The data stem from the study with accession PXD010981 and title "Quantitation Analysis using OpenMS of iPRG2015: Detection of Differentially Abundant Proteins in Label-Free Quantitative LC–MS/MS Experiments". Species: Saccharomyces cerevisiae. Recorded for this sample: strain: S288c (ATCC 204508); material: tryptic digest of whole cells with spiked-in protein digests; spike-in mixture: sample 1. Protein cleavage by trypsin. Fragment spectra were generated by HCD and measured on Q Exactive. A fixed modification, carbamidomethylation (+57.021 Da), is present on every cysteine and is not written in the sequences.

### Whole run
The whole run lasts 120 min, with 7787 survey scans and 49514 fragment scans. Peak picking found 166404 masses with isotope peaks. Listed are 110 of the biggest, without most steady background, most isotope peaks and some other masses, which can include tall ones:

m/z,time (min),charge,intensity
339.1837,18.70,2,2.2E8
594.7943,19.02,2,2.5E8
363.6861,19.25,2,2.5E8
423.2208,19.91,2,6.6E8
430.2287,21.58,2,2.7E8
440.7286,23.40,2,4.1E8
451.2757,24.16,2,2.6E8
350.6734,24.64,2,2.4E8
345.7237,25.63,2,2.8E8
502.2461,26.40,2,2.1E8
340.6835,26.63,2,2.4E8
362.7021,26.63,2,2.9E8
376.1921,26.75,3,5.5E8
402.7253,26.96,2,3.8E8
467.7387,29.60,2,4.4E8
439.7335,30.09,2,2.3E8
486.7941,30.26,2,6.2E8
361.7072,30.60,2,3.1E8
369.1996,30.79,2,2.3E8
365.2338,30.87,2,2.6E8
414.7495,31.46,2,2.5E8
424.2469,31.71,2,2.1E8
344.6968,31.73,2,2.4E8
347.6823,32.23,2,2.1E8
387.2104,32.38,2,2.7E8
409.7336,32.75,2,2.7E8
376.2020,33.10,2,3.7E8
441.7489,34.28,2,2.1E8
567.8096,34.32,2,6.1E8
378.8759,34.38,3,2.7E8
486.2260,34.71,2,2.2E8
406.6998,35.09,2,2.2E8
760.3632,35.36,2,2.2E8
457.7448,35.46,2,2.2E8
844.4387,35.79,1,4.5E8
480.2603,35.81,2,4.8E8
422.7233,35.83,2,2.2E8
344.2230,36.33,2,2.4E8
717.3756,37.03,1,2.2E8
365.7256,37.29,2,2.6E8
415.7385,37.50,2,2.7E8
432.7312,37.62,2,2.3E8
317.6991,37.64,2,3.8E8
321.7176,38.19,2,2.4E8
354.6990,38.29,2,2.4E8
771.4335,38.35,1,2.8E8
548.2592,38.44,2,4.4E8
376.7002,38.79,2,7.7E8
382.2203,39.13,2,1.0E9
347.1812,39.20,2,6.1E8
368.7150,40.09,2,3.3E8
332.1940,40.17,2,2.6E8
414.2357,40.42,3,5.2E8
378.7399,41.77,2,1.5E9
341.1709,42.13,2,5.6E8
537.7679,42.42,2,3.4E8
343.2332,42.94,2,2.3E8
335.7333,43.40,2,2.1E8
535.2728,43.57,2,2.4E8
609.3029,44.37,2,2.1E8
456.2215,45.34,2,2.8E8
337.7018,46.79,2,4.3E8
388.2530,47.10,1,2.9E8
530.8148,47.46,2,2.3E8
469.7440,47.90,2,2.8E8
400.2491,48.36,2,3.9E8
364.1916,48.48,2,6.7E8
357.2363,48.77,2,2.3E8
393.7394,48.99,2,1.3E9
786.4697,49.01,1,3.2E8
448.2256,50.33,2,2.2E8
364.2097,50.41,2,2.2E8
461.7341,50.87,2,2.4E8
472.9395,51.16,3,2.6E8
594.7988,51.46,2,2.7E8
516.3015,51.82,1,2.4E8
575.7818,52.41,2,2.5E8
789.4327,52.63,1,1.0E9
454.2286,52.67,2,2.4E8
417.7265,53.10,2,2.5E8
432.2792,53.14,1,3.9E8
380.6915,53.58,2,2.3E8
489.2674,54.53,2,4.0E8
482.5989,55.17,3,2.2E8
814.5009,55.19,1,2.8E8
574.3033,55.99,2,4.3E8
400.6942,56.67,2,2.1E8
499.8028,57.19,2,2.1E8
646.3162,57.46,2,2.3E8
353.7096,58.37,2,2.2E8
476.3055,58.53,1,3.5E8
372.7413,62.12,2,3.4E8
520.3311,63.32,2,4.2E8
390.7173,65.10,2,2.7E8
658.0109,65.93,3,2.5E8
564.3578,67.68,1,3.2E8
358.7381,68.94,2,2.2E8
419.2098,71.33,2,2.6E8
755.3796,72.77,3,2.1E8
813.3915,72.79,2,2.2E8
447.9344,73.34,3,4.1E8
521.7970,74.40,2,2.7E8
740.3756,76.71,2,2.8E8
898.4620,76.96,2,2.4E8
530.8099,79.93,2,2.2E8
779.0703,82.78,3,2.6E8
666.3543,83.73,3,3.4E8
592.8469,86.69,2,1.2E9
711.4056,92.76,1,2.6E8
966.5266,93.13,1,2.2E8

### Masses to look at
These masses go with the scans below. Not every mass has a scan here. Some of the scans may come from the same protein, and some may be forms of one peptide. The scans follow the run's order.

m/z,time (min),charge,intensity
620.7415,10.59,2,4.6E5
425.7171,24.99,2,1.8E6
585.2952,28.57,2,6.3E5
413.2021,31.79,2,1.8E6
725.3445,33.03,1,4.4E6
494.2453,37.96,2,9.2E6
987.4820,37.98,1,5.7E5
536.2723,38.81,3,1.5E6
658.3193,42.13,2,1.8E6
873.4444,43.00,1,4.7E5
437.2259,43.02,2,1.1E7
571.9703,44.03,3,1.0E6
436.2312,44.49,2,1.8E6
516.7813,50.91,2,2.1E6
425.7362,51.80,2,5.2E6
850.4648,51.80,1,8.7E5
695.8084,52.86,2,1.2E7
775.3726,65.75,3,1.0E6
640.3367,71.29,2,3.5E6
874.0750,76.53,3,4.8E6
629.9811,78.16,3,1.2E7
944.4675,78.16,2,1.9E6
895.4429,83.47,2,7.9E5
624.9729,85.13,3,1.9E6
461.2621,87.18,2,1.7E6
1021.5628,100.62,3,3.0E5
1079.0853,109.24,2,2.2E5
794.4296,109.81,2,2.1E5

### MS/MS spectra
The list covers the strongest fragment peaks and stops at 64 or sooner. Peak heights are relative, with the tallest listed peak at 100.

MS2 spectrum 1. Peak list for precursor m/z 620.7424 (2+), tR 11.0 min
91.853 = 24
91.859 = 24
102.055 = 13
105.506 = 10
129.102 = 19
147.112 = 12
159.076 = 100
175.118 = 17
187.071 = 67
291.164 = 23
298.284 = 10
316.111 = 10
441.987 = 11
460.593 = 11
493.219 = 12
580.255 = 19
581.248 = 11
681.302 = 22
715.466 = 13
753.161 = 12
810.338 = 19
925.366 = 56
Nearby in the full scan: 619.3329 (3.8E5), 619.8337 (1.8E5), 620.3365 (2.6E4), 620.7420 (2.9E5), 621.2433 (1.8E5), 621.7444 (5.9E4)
Proposed sequence: DAEDETSSDGSK (99%)
Source protein: 26S proteasome regulatory subunit RPN1 (RPN1, P38764)
Explained peaks:
- 147.112: y1 +K
- 291.164: y3 +GS
- 493.219: y5 +SD
- 580.255: y6 +S
- 681.302: y7 +T
- 810.338: y8 +E
- 925.366: y9 +D
- 187.071: b2 +DA
- 316.111: b3 +E
- 129.102: y1-18
- 159.076: a2
- 102.055: imm. E

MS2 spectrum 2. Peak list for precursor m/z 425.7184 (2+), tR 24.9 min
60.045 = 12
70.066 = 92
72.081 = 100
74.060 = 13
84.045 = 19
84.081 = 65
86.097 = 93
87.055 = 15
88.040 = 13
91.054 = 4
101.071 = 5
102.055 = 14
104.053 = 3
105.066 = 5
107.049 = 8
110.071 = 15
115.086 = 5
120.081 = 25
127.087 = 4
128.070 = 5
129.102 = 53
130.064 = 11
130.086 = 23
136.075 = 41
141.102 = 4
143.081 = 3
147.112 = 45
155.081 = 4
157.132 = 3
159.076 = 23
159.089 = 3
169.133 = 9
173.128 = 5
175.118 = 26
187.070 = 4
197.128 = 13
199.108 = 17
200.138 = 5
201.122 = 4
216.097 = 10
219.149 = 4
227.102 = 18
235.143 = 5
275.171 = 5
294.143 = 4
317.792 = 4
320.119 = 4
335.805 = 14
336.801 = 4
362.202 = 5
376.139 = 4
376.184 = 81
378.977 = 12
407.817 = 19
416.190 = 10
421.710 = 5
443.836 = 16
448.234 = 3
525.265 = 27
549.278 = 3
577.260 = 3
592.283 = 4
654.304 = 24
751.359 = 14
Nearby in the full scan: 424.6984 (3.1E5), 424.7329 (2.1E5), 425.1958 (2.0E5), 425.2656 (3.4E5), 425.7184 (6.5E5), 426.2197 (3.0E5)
Proposed sequence: VPEYSGAK (99%)
Source protein: Putative pyridoxal reductase (YPR127W, Q06494)
Explained peaks:
- 147.112: y1 +K
- 275.171: y3 +GA
- 362.202: y4 +S
- 525.265: y5 +Y
- 654.304: y6 +E
- 751.359: y7 +P
- 376.184: y7^2
- 197.128: b2 +VP
- 129.102: y1-18
- 130.086: y1-17
- 200.138: y2-18
- 201.122: y2-17
- 169.133: a2
- 199.108: internal PE-28
- 216.097: internal SGA
- 227.102: internal PE
- 60.045: imm. S
- 70.066: imm. P
- 72.081: imm. V
- 84.045: imm. E-18
- 84.081: imm. K-17
- 102.055: imm. E
- 136.075: imm. Y

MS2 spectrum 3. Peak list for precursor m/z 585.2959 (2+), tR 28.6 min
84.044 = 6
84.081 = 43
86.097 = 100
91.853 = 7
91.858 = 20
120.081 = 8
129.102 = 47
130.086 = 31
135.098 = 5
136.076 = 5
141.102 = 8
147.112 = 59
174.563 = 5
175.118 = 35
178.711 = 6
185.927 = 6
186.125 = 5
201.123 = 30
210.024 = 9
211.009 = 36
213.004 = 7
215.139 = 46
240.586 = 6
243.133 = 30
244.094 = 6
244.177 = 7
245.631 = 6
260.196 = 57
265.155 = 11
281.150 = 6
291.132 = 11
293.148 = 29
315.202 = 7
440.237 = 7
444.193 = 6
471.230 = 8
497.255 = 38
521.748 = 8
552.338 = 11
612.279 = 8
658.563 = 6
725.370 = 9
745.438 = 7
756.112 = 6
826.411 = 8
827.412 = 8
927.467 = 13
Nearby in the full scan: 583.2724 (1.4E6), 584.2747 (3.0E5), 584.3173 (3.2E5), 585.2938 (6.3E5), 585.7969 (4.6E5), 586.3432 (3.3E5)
Proposed sequence: LETTLDGHQR (99%)
Source protein: Target of rapamycin complex subunit LST8 (LST8, P41318)
Explained peaks:
- 175.118: y1 +R
- 440.237: y3 +HQ
- 497.255: y4 +G
- 612.279: y5 +D
- 725.370: y6 +L
- 826.411: y7 +T
- 927.467: y8 +T
- 243.133: b2 +LE
- 215.139: a2
- 84.044: imm. E-18
- 86.097: imm. L/I

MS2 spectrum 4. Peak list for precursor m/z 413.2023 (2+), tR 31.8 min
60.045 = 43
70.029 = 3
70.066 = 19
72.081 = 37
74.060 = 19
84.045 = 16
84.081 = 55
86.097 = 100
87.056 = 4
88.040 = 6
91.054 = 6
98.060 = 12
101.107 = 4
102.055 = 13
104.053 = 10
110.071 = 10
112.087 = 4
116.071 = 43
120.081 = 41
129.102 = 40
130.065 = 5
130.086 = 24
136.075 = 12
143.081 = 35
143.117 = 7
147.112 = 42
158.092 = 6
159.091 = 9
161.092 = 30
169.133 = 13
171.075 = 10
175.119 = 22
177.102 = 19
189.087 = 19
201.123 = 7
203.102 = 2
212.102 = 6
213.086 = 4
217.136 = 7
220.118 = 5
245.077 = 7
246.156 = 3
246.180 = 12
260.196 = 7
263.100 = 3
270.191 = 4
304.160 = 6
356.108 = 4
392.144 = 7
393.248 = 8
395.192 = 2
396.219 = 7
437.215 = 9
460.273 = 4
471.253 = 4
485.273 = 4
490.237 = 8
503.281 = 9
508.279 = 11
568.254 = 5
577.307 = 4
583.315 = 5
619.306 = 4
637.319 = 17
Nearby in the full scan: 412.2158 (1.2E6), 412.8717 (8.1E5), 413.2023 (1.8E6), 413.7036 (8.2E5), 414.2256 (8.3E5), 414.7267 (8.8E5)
Proposed sequence: STEDFVK (99%)
Source protein: Small ribosomal subunit protein uS19 (RPS15, Q01855)
Explained peaks:
- 147.112: y1 +K
- 246.180: y2 +V
- 393.248: y3 +F
- 508.279: y4 +D
- 637.319: y5 +E
- 189.087: b2 +ST
- 129.102: y1-18
- 130.086: y1-17
- 619.306: y5-18
- 171.075: b2-18
- 60.045: a1
- 161.092: a2
- 392.144: internal EDF
- 72.081: imm. V
- 74.060: imm. T
- 84.045: imm. E-18
- 84.081: imm. K-17
- 88.040: imm. D
- 101.107: imm. K
- 102.055: imm. E
- 120.081: imm. F

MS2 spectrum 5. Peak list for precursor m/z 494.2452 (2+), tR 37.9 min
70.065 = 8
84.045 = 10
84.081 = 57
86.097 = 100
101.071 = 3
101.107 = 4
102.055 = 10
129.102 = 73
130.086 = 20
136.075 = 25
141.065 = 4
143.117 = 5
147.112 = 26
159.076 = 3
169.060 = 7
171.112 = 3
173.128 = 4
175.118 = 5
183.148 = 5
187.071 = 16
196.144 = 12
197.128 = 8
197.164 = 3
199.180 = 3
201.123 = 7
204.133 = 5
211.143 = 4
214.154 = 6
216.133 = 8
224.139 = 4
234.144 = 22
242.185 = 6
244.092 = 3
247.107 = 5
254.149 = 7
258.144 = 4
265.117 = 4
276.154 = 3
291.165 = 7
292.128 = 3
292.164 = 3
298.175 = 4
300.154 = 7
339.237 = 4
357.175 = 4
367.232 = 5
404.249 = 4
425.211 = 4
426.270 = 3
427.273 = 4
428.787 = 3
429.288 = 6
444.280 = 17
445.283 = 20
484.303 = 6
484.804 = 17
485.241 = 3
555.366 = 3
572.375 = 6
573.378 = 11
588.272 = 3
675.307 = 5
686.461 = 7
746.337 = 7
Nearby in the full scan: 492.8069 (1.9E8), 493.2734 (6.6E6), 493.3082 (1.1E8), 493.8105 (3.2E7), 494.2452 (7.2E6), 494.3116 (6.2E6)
Proposed sequence: QLASYYSR (99%)
Source protein: 26S proteasome regulatory subunit RPN1 (RPN1, P38764)
Explained peaks:
- 175.118: y1 +R
- 425.211: y3 +YS
- 588.272: y4 +Y
- 675.307: y5 +S
- 746.337: y6 +A
- 224.139: b2-18
- 101.071: a1
- 214.154: a2
- 485.241: precursor-18^2
- 84.045: imm. Q-17
- 86.097: imm. L/I
- 136.075: imm. Y

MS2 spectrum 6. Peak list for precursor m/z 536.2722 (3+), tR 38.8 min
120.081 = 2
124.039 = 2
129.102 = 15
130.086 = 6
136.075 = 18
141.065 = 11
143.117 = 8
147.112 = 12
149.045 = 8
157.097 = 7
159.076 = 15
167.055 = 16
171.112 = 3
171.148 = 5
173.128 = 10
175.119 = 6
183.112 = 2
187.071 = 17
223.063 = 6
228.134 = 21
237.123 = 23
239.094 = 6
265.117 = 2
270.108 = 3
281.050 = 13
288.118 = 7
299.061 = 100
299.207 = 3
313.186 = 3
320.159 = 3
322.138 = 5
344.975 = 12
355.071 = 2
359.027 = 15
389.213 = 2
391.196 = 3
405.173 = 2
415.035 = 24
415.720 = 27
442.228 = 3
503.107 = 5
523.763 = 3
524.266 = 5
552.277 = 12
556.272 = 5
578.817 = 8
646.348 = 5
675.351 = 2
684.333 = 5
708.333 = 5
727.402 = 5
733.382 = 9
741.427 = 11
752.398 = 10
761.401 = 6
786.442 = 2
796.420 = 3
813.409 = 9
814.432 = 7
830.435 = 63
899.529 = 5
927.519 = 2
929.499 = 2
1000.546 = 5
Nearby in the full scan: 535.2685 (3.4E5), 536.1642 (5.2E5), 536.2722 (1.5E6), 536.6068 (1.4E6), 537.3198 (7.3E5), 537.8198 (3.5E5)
Proposed sequence: GETYGVAVPSKENQK (99%)
Source protein: Probable family 17 glucosidase SCW4 (SCW4, P53334)
Explained peaks:
- 147.112: y1 +K
- 389.213: y3 +NQ
- 646.348: y5 +KE
- 733.382: y6 +S
- 830.435: y7 +P
- 415.720: y7^2
- 929.499: y8 +V
- 1000.546: y9 +A
- 578.817: y11^2 +GV
- 187.071: b2 +GE
- 288.118: b3 +T
- 129.102: y1-18
- 130.086: y1-17
- 813.409: y7-17
- 270.108: b3-18
- 159.076: a2
- 228.134: internal GVA
- 313.186: internal PSK
- 320.159: internal YGV
- 322.138: internal TYG
- 391.196: internal YGVA
- 442.228: internal PSKE
- 556.272: internal PSKEN
- 684.333: internal PSKENQ
- 136.075: imm. Y

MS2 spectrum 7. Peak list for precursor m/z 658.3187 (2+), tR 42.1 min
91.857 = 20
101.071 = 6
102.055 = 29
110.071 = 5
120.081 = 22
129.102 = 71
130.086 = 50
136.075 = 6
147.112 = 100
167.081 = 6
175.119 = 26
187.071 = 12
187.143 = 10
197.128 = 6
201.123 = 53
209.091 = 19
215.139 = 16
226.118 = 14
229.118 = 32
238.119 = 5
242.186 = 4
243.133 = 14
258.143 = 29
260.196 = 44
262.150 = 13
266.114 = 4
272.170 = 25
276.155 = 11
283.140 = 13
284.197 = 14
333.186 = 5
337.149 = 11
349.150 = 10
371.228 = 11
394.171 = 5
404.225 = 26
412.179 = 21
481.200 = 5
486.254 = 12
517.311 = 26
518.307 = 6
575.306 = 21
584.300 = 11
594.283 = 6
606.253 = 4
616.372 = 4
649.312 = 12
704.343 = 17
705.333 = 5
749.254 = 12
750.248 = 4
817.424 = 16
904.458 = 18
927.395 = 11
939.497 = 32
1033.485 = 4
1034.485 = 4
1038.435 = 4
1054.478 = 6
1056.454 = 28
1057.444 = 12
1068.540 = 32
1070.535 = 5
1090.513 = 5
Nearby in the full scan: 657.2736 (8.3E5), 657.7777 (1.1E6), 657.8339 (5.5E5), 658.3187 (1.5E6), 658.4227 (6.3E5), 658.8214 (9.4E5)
Proposed sequence: KN(-nh3)GESLEGEEIK (75%) / something unlisted (25%)
Source protein: 26S proteasome regulatory subunit RPN1 (RPN1, P38764), if the peptide is right
Explained peaks:
- 147.112: y1 +K
- 260.196: y2 +I
- 575.306: y5 +GEE
- 704.343: y6 +E
- 817.424: y7 +L
- 904.458: y8 +S
- 1033.485: y9 +E
- 1090.513: y10 +G
- 594.283: y11^2 +N(-nh3)
- 226.118: b2 +KN(-nh3)
- 283.140: b3 +G
- 412.179: b4 +E
- 927.395: b9
- 1056.454: b10 +E
- 129.102: y1-18
- 130.086: y1-17
- 242.186: y2-18
- 371.228: y3-18
- 209.091: b2-17
- 266.114: b3-17
- 394.171: b4-18
- 481.200: b5-18
- 1038.435: b10-18
- 649.312: precursor-18^2
- 102.055: imm. E
- 1034.485: y9 isotope

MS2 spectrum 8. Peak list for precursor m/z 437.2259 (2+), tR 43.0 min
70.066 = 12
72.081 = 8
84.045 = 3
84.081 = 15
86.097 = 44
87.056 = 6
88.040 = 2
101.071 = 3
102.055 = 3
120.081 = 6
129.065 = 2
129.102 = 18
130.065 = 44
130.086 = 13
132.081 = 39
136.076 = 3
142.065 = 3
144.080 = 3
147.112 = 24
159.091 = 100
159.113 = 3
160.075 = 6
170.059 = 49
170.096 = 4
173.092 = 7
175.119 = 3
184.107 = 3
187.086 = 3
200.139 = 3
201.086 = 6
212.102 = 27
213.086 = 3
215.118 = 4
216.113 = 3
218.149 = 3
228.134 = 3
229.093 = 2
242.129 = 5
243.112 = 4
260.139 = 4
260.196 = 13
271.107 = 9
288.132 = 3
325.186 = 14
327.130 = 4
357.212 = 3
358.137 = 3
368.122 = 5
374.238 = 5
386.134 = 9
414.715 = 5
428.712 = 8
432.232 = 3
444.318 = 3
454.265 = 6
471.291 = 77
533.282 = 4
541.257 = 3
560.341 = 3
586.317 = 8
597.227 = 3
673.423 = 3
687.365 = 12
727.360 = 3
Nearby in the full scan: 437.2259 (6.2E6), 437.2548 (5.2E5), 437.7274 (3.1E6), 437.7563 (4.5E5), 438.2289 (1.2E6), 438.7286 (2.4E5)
Proposed sequence: WTDPNLK (99%)
Source protein: 26S proteasome regulatory subunit RPN1 (RPN1, P38764)
Explained peaks:
- 147.112: y1 +K
- 260.196: y2 +L
- 374.238: y3 +N
- 471.291: y4 +P
- 586.317: y5 +D
- 687.365: y6 +T
- 288.132: b2 +WT
- 129.102: y1-18
- 130.086: y1-17
- 357.212: y3-17
- 454.265: y4-17
- 597.227: b5-17
- 260.139: a2
- 428.712: precursor-17^2
- 184.107: internal PN-28
- 200.139: internal NL-28
- 212.102: internal PN
- 213.086: internal DP
- 228.134: internal NL
- 325.186: internal PNL
- 327.130: internal DPN
- 70.066: imm. P
- 84.081: imm. K-17
- 86.097: imm. L/I
- 87.056: imm. N
- 88.040: imm. D
- 159.091: imm. W

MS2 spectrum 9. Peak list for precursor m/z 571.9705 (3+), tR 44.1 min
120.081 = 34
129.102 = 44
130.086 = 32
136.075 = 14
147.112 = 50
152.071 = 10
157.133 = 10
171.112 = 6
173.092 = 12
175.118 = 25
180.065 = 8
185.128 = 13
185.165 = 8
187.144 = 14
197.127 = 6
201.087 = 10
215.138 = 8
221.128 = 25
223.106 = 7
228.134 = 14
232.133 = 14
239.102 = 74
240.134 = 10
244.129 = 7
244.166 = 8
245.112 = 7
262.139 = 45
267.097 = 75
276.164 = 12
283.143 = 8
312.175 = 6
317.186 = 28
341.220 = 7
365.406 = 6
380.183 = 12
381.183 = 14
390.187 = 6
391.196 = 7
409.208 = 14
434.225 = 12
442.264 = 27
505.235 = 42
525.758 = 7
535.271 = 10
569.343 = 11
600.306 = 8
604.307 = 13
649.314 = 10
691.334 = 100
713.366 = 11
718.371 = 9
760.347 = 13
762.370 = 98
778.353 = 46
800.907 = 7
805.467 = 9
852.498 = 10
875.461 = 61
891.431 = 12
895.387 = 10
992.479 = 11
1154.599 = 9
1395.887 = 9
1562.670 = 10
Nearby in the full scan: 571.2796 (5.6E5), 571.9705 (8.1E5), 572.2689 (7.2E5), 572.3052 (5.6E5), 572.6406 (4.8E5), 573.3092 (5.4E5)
Proposed sequence: VQKPTPATLENTATDK (99%)
Source protein: DNA mismatch repair protein MSH6 (MSH6, Q03834)
Explained peaks:
- 147.112: y1 +K
- 262.139: y2 +D
- 434.225: y4 +AT
- 535.271: y5 +T
- 649.314: y6 +N
- 778.353: y7 +E
- 891.431: y8 +L
- 992.479: y9 +T
- 228.134: b2 +VQ
- 129.102: y1-18
- 130.086: y1-17
- 244.129: y2-18
- 245.112: y2-17
- 173.092: y3-18^2
- 760.347: y7-18
- 317.186: b6-18^2
- 718.371: b14-17^2

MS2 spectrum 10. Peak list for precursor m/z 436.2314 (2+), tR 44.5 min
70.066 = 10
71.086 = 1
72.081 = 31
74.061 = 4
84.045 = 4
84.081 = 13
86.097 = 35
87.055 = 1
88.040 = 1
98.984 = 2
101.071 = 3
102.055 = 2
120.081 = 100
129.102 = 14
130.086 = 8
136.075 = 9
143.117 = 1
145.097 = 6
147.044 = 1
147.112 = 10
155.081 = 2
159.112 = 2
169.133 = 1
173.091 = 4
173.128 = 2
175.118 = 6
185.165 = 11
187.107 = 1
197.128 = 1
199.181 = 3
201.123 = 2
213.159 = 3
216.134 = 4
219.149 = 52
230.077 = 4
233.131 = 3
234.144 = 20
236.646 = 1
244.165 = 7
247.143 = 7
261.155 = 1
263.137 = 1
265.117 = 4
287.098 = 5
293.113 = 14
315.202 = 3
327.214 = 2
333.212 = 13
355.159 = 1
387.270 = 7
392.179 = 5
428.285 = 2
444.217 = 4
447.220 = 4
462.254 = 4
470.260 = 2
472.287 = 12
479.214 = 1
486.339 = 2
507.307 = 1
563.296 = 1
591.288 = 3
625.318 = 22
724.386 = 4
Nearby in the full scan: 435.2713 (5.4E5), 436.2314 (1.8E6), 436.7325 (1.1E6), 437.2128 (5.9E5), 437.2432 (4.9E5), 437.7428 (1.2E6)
Proposed sequence: FVYEVSK (99%)
Source protein: Poly(A) polymerase (PAP1, P29468)
Explained peaks:
- 147.112: y1 +K
- 234.144: y2 +S
- 333.212: y3 +V
- 462.254: y4 +E
- 625.318: y5 +Y
- 724.386: y6 +V
- 247.143: b2 +FV
- 129.102: y1-18
- 130.086: y1-17
- 216.134: y2-18
- 315.202: y3-18
- 219.149: a2
- 159.112: internal VS-28
- 187.107: internal VS
- 263.137: internal VY
- 265.117: internal YE-28
- 293.113: internal YE
- 392.179: internal VYE
- 479.214: internal YEVS
- 72.081: imm. V
- 84.045: imm. E-18
- 84.081: imm. K-17
- 102.055: imm. E
- 120.081: imm. F
- 136.075: imm. Y

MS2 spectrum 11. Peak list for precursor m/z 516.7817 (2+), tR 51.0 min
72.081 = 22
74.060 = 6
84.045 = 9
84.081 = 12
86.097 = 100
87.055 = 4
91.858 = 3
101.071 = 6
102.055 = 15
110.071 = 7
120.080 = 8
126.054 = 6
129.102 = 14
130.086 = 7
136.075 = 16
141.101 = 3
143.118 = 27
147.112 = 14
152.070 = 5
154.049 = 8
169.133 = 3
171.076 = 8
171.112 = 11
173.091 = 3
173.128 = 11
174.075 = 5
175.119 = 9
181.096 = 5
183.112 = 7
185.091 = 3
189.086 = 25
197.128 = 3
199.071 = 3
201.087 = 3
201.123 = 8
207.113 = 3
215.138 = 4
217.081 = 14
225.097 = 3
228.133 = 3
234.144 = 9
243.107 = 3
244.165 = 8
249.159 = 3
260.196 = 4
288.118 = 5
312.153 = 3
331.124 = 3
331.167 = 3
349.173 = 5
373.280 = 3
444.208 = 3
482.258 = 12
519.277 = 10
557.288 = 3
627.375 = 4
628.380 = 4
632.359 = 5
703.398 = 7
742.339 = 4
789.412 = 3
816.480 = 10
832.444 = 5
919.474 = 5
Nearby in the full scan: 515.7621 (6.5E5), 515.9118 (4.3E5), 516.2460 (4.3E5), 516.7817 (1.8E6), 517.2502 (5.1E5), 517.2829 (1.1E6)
Proposed sequence: LSEALGLDSK (99%)
Source protein: DNA polymerase alpha catalytic subunit A (POL1, P13382)
Explained peaks:
- 147.112: y1 +K
- 234.144: y2 +S
- 349.173: y3 +D
- 519.277: y5 +GL
- 632.359: y6 +L
- 703.398: y7 +A
- 832.444: y8 +E
- 919.474: y9 +S
- 201.123: b2 +LS
- 129.102: y1-18
- 130.086: y1-17
- 331.167: y3-18
- 183.112: b2-18
- 312.153: b3-18
- 173.128: a2
- 288.118: internal SEA
- 84.045: imm. E-18
- 84.081: imm. K-17
- 86.097: imm. L/I
- 102.055: imm. E

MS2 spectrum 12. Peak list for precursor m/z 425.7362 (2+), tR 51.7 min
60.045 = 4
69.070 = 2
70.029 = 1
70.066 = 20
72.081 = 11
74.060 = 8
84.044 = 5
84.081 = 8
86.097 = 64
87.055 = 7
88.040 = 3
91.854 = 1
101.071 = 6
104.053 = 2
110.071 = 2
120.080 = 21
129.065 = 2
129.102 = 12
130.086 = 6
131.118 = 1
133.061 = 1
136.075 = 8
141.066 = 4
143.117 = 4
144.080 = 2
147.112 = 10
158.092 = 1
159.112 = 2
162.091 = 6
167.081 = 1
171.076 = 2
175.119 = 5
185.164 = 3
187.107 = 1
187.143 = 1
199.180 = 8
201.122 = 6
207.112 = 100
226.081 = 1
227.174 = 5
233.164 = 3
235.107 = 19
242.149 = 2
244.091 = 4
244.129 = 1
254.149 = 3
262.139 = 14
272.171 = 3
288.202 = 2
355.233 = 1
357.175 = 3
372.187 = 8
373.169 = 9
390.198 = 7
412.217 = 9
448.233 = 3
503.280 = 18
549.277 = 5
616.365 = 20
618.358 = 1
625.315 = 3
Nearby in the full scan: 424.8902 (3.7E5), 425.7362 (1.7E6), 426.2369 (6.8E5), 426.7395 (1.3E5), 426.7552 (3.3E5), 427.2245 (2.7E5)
Proposed sequence: SFILQDK (99%)
Source protein: Prefoldin subunit 1 (PFD1, P46988)
Explained peaks:
- 147.112: y1 +K
- 262.139: y2 +D
- 390.198: y3 +Q
- 503.280: y4 +L
- 616.365: y5 +I
- 235.107: b2 +SF
- 129.102: y1-18
- 130.086: y1-17
- 244.129: y2-18
- 372.187: y3-18
- 373.169: y3-17
- 60.045: a1
- 207.112: a2
- 199.180: internal IL-28
- 227.174: internal IL
- 242.149: internal LQ
- 244.091: internal QD
- 355.233: internal ILQ
- 357.175: internal LQD
- 84.044: imm. Q-17
- 84.081: imm. K-17
- 86.097: imm. L/I
- 88.040: imm. D
- 101.071: imm. Q
- 120.080: imm. F

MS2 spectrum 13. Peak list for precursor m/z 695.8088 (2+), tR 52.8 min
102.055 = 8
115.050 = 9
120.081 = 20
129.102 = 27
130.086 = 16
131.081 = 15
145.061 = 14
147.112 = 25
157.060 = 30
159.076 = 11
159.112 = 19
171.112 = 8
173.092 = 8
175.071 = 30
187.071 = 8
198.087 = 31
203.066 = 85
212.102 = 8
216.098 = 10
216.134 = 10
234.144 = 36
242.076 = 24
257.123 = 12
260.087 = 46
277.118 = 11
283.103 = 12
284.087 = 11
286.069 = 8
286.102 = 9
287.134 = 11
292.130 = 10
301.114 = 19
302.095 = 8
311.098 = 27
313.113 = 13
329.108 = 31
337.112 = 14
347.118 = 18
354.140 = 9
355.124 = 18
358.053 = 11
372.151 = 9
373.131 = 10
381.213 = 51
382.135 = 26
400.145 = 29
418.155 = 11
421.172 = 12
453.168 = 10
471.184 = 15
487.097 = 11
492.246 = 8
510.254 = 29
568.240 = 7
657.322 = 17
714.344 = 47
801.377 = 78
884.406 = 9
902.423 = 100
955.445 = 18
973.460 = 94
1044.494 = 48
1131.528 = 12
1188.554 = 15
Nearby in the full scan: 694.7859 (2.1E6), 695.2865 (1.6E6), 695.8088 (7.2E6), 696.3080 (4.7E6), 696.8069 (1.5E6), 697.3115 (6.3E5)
Proposed sequence: SDGSAATSGFEFSK (99%)
Source protein: 26S proteasome regulatory subunit RPN1 (RPN1, P38764)
Explained peaks:
- 147.112: y1 +K
- 234.144: y2 +S
- 381.213: y3 +F
- 510.254: y4 +E
- 657.322: y5 +F
- 714.344: y6 +G
- 801.377: y7 +S
- 902.423: y8 +T
- 973.460: y9 +A
- 1044.494: y10 +A
- 1131.528: y11 +S
- 1188.554: y12 +G
- 203.066: b2 +SD
- 260.087: b3 +G
- 347.118: b4 +S
- 418.155: b5 +A
- 129.102: y1-18
- 130.086: y1-17
- 216.134: y2-18
- 492.246: y4-18
- 884.406: y8-18
- 955.445: y9-18
- 242.076: b3-18
- 329.108: b4-18
- 400.145: b5-18
- 471.184: b6-18
- 175.071: a2
- 131.081: internal SA-28
- 145.061: internal GS
- 159.076: internal SA
- 173.092: internal AT
- 198.087: internal GSA-18
- 216.098: internal GSA
- 277.118: internal FE
- 287.134: internal GSAA
- 292.130: internal SGF
- 421.172: internal SGFE
- 102.055: imm. E
- 120.081: imm. F

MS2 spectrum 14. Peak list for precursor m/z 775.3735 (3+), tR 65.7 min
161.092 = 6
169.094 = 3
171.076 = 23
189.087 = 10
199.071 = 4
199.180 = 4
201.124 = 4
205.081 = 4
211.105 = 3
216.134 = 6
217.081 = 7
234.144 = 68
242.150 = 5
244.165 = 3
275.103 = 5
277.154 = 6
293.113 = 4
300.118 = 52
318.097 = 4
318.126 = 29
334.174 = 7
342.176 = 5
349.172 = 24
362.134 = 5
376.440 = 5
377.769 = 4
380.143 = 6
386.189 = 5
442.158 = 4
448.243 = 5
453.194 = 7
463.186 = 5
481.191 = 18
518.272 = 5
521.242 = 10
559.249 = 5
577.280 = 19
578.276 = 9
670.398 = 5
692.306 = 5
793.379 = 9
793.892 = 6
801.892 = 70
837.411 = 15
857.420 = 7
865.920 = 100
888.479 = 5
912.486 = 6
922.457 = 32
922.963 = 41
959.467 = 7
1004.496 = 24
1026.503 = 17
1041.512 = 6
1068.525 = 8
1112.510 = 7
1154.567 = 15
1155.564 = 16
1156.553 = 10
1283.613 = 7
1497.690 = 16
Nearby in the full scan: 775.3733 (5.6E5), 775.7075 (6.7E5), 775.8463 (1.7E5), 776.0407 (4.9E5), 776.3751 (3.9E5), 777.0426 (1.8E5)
Proposed sequence: TSEYLGAPSCRPTIVDEVDSK (99%)
Source protein: DNA mismatch repair protein MSH6 (MSH6, Q03834)
Explained peaks:
- 234.144: y2 +SK
- 349.172: y3 +D
- 448.243: y4 +V
- 577.280: y5 +E
- 692.306: y6 +D
- 801.892: y14^2
- 837.411: y15^2 +A
- 865.920: y16^2 +G
- 922.457: y17^2 +L
- 1068.525: y19^2 +EY
- 189.087: b2 +TS
- 318.126: b3 +E
- 481.191: b4 +Y
- 216.134: y2-18
- 793.379: y14-17^2
- 171.076: b2-18
- 300.118: b3-18
- 463.186: b4-18
- 161.092: a2
- 453.194: a4
- 199.071: internal SE-18
- 217.081: internal SE
- 242.150: internal LGA
- 275.103: internal EY-18
- 277.154: internal YL
- 293.113: internal EY
- 334.174: internal YLG
- 362.134: internal SEY-18
- 380.143: internal SEY
- 922.963: y17^2 isotope

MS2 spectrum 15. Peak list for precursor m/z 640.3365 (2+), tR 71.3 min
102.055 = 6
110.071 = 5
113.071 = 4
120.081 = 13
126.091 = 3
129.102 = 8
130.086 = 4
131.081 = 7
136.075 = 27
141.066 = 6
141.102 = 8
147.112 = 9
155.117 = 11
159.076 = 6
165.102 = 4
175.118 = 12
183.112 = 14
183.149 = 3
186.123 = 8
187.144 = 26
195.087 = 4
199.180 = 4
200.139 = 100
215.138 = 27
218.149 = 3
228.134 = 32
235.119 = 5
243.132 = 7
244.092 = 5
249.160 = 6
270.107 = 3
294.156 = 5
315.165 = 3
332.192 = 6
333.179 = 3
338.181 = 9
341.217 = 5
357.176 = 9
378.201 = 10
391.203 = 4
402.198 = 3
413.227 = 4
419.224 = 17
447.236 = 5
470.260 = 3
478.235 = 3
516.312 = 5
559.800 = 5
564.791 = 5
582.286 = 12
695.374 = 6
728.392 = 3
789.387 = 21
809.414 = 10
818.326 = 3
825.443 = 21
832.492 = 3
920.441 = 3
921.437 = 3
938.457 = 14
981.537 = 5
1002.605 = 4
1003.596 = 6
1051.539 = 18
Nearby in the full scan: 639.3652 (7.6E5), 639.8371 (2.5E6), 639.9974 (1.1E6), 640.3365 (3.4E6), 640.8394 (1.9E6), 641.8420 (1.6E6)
Proposed sequence: NIIENLYSNAK picked at isotope +1 (90%) / TLYIPSSAWNK (5%)
Different peptides fit this precursor.
Explained peaks under the best match:
- 147.112: y1 +K
- 218.149: y2 +A
- 332.192: y3 +N
- 419.224: y4 +S
- 582.286: y5 +Y
- 695.374: y6 +L
- 809.414: y7 +N
- 938.457: y8 +E
- 1051.539: y9 +I
- 228.134: b2 +NI
- 341.217: b3 +I
- 470.260: b4 +E
- 129.102: y1-18
- 130.086: y1-17
- 315.165: y3-17
- 402.198: y4-17
- 920.441: y8-18
- 921.437: y8-17
- 200.139: a2
- 215.138: internal IE-28
- 243.132: internal IE
- 244.092: internal EN
- 357.176: internal IEN
- 102.055: imm. E
- 136.075: imm. Y

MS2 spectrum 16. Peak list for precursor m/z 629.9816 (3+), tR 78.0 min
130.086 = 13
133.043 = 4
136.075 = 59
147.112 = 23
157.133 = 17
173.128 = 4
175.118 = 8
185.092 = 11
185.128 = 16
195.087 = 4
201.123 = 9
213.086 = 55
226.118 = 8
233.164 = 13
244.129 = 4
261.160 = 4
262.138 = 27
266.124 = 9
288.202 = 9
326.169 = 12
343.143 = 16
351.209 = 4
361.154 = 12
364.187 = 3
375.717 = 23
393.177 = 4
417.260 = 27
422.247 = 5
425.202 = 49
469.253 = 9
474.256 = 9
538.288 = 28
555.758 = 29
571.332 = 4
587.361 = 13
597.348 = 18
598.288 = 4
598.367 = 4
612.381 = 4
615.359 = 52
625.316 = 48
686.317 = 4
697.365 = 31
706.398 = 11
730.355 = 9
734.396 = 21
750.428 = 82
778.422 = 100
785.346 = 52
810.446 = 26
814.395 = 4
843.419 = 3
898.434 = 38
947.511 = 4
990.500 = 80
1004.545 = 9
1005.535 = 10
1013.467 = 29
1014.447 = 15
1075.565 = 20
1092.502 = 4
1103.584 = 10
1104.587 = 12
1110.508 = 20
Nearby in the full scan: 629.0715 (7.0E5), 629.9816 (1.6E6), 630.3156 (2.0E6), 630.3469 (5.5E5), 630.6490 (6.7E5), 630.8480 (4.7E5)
Proposed sequence: FLRPTYPDLCSIYDK (99%)
Source protein: 26S proteasome regulatory subunit RPN1 (RPN1, P38764)
Explained peaks:
- 147.112: y1 +K
- 262.138: y2 +D
- 425.202: y3 +Y
- 538.288: y4 +I
- 625.316: y5 +S
- 785.346: y6 +C
- 393.177: y6^2
- 898.434: y7 +L
- 1013.467: y8 +D
- 1110.508: y9 +P
- 555.758: y9^2
- 814.395: y13^2
- 261.160: b2 +FL
- 417.260: b3 +R
- 615.359: b5 +PT
- 778.422: b6 +Y
- 990.500: b8 +PD
- 1103.584: b9 +L
- 130.086: y1-17
- 244.129: y2-18
- 1092.502: y9-18
- 597.348: b5-18
- 233.164: a2
- 587.361: a5
- 750.428: a6
- 173.128: internal SI-28
- 185.092: internal PD-28
- 201.123: internal SI
- 213.086: internal PD
- 326.169: internal PDL
- 343.143: internal LCS-18
- 361.154: internal LCS
- 364.187: internal SIY
- 686.317: internal PDLCSI
- 133.043: imm. C(cam)
- 136.075: imm. Y
- 1104.587: b9 isotope

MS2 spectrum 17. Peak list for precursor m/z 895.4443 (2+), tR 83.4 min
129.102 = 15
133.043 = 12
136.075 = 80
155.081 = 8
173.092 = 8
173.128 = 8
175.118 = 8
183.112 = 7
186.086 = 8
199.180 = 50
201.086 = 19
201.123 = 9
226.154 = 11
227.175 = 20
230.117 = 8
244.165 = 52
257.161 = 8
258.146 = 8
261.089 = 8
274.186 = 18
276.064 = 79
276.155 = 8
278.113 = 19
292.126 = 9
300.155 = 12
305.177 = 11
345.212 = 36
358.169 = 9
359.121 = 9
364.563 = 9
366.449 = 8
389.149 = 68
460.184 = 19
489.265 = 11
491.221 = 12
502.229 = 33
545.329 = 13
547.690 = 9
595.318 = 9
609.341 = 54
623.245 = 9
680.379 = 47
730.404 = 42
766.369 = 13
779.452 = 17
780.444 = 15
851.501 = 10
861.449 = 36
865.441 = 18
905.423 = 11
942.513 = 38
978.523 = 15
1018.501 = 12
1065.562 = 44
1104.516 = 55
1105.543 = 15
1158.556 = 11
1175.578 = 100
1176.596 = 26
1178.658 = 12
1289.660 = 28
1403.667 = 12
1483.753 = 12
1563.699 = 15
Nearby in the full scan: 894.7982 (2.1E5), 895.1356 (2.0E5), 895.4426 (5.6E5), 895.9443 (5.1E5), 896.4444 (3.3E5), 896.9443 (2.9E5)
Proposed sequence: LICDIANEMGQSLTPK (99%)
Source protein: DNA polymerase alpha catalytic subunit A (POL1, P13382)
Explained peaks:
- 244.165: y2 +PK
- 345.212: y3 +T
- 545.329: y5 +SL
- 730.404: y7 +GQ
- 861.449: y8 +M
- 1104.516: y10 +NE
- 1175.578: y11 +A
- 1403.667: y13 +DI
- 1563.699: y14 +C
- 227.175: b2 +LI
- 502.229: b4 +CD
- 129.102: y1-18
- 226.154: y2-18
- 1158.556: y11-17
- 199.180: a2
- 300.155: internal DIA
- 389.149: internal ICD
- 460.184: internal CDIA
- 133.043: imm. C(cam)

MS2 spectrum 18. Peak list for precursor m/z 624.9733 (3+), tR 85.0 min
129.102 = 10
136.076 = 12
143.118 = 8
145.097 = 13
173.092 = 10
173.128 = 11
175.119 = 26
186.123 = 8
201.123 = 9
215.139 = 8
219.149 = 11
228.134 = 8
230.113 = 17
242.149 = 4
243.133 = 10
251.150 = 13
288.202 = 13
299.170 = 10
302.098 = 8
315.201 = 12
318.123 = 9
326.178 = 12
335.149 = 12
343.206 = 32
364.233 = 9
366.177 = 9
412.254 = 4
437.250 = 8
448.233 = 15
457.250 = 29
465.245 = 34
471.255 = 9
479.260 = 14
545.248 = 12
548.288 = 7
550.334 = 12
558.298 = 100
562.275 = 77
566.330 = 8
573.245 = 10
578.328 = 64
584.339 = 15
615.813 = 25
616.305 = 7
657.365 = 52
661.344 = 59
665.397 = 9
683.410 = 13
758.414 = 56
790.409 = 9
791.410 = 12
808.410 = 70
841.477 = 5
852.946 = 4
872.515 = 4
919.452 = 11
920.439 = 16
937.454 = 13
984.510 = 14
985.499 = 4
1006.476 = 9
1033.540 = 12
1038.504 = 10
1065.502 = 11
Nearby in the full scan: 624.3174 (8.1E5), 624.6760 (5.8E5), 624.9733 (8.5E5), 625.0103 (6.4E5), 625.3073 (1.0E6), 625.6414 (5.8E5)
Proposed sequence: VDIHIPCTEFVNLCR (99%)
Source protein: Poly(A) polymerase (PAP1, P29468)
Explained peaks:
- 175.119: y1 +R
- 335.149: y2 +C
- 448.233: y3 +L
- 562.275: y4 +N
- 661.344: y5 +V
- 808.410: y6 +F
- 937.454: y7 +E
- 1038.504: y8 +T
- 465.245: b4
- 578.328: b5 +I
- 1065.502: b9
- 318.123: y2-17
- 545.248: y4-17
- 919.452: y7-18
- 657.365: b6-18
- 437.250: a4
- 550.334: a5
- 228.134: internal NL
- 251.150: internal IH
- 364.233: internal IHI
- 366.177: internal DIH
- 479.260: internal DIHI

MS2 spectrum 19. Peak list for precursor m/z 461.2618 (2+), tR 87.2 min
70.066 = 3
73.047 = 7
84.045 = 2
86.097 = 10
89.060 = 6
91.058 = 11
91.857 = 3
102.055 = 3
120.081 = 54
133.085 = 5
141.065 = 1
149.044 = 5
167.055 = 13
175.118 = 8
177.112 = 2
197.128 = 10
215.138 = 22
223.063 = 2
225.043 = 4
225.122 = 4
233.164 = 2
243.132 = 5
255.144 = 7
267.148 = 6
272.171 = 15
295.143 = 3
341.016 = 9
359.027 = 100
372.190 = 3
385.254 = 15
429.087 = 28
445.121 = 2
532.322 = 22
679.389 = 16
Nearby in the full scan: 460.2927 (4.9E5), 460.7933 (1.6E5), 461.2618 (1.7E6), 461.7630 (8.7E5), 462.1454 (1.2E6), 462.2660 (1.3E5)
Proposed sequence: ELFFLPR (99%)
Source protein: DNA polymerase alpha catalytic subunit A (POL1, P13382)
Explained peaks:
- 175.118: y1 +R
- 272.171: y2 +P
- 385.254: y3 +L
- 532.322: y4 +F
- 679.389: y5 +F
- 243.132: b2 +EL
- 255.144: y2-17
- 225.122: b2-18
- 372.190: b3-18
- 102.055: a1
- 215.138: a2
- 267.148: internal FF-28
- 295.143: internal FF
- 70.066: imm. P
- 84.045: imm. E-18
- 86.097: imm. L/I
- 120.081: imm. F

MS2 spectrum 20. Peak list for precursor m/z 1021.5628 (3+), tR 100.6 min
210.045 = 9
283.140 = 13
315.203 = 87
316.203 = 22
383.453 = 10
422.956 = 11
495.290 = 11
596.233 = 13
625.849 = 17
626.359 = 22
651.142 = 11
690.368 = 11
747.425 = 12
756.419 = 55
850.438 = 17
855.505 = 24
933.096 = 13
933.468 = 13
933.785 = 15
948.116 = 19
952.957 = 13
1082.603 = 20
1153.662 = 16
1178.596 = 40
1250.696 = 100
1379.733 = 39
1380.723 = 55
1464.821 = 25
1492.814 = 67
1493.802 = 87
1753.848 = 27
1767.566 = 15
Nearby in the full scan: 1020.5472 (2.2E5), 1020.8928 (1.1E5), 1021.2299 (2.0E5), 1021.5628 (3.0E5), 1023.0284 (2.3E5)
Proposed sequence: unassigned

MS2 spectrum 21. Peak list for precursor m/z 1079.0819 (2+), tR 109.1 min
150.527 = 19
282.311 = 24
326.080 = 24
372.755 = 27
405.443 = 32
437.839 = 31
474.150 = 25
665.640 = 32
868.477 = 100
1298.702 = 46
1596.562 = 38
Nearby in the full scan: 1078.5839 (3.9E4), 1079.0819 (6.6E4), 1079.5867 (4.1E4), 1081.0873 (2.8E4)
Proposed sequence: LENFVALAPAVYPGPLLDEK picked at isotope +1 (55%) / something unlisted (45%)
Source protein: Sterol esterase 2 (YEH2, Q07950), if the peptide is right
Explained peaks:
- 868.477: y8
- 1298.702: y12

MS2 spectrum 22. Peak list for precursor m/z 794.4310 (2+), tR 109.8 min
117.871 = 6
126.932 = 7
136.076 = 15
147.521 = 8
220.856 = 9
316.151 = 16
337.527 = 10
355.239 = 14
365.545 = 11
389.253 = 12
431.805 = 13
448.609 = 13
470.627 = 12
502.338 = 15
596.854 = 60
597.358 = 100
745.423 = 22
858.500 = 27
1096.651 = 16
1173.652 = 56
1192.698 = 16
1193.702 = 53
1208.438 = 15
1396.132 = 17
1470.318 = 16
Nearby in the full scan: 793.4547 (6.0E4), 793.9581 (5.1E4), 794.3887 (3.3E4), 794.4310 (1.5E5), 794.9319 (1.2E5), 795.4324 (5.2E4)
Proposed sequence: LDSVDSLLQDITLR (90%)
Source protein: DNA mismatch repair protein MSH6 (MSH6, Q03834)
Explained peaks:
- 389.253: y3 +TLR
- 502.338: y4 +I
- 745.423: y6 +QD
- 858.500: y7 +L
- 1173.652: y10 +DSL
- 316.151: b3 +LDS

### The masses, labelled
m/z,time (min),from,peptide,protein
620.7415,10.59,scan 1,DAEDETSSDGSK,RPN1
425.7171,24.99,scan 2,VPEYSGAK,YPR127W
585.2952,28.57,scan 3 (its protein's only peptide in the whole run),LETTLDGHQR,LST8 (rests on one peptide)
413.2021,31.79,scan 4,STEDFVK,RPS15
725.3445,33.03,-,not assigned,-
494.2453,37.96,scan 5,QLASYYSR,RPN1
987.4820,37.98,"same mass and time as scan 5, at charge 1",QLASYYSR,RPN1
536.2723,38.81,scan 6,GETYGVAVPSKENQK,SCW4
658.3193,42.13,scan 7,KN(-nh3)GESLEGEEIK (uncertain),"RPN1, if the peptide is right"
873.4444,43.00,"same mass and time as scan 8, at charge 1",WTDPNLK,RPN1
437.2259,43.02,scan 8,WTDPNLK,RPN1
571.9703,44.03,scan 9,VQKPTPATLENTATDK,MSH6
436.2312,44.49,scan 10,FVYEVSK,PAP1
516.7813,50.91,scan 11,LSEALGLDSK,POL1
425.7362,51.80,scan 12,SFILQDK,PFD1
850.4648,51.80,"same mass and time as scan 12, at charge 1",SFILQDK,PFD1
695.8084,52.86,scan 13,SDGSAATSGFEFSK,RPN1
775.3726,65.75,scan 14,TSEYLGAPSCRPTIVDEVDSK,MSH6
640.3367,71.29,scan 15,NIIENLYSNAK picked at isotope +1,-
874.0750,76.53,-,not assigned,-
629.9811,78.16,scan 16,FLRPTYPDLCSIYDK,RPN1
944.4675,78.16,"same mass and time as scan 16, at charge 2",FLRPTYPDLCSIYDK,RPN1
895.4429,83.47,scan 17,LICDIANEMGQSLTPK,POL1
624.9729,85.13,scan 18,VDIHIPCTEFVNLCR,PAP1
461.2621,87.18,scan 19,ELFFLPR,POL1
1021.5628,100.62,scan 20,not assigned,-
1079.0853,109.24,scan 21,LENFVALAPAVYPGPLLDEK picked at isotope +1 (uncertain),"YEH2, if the peptide is right"
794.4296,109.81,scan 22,LDSVDSLLQDITLR,MSH6

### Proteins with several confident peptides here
- Scans 1, 5, 8, 13 and 16: 5 peptides of 26S proteasome regulatory subunit RPN1 (RPN1, P38764). These scans cover residues 91-112, 172-197 and 833-840 of its 993 residues. Scan 7 may belong here too.
- Scans 9, 14 and 22: 3 peptides of DNA mismatch repair protein MSH6 (MSH6, Q03834). These scans cover residues 47-62, 673-686 and 914-934 of its 1242 residues.
- Scans 10 and 18: 2 peptides of Poly(A) polymerase (PAP1, P29468). These scans cover residues 62-68 and 479-493 of its 568 residues.
- Scans 11, 17 and 19: 3 peptides of DNA polymerase alpha catalytic subunit A (POL1, P13382). These scans cover residues 392-398, 695-710 and 1237-1246 of its 1468 residues.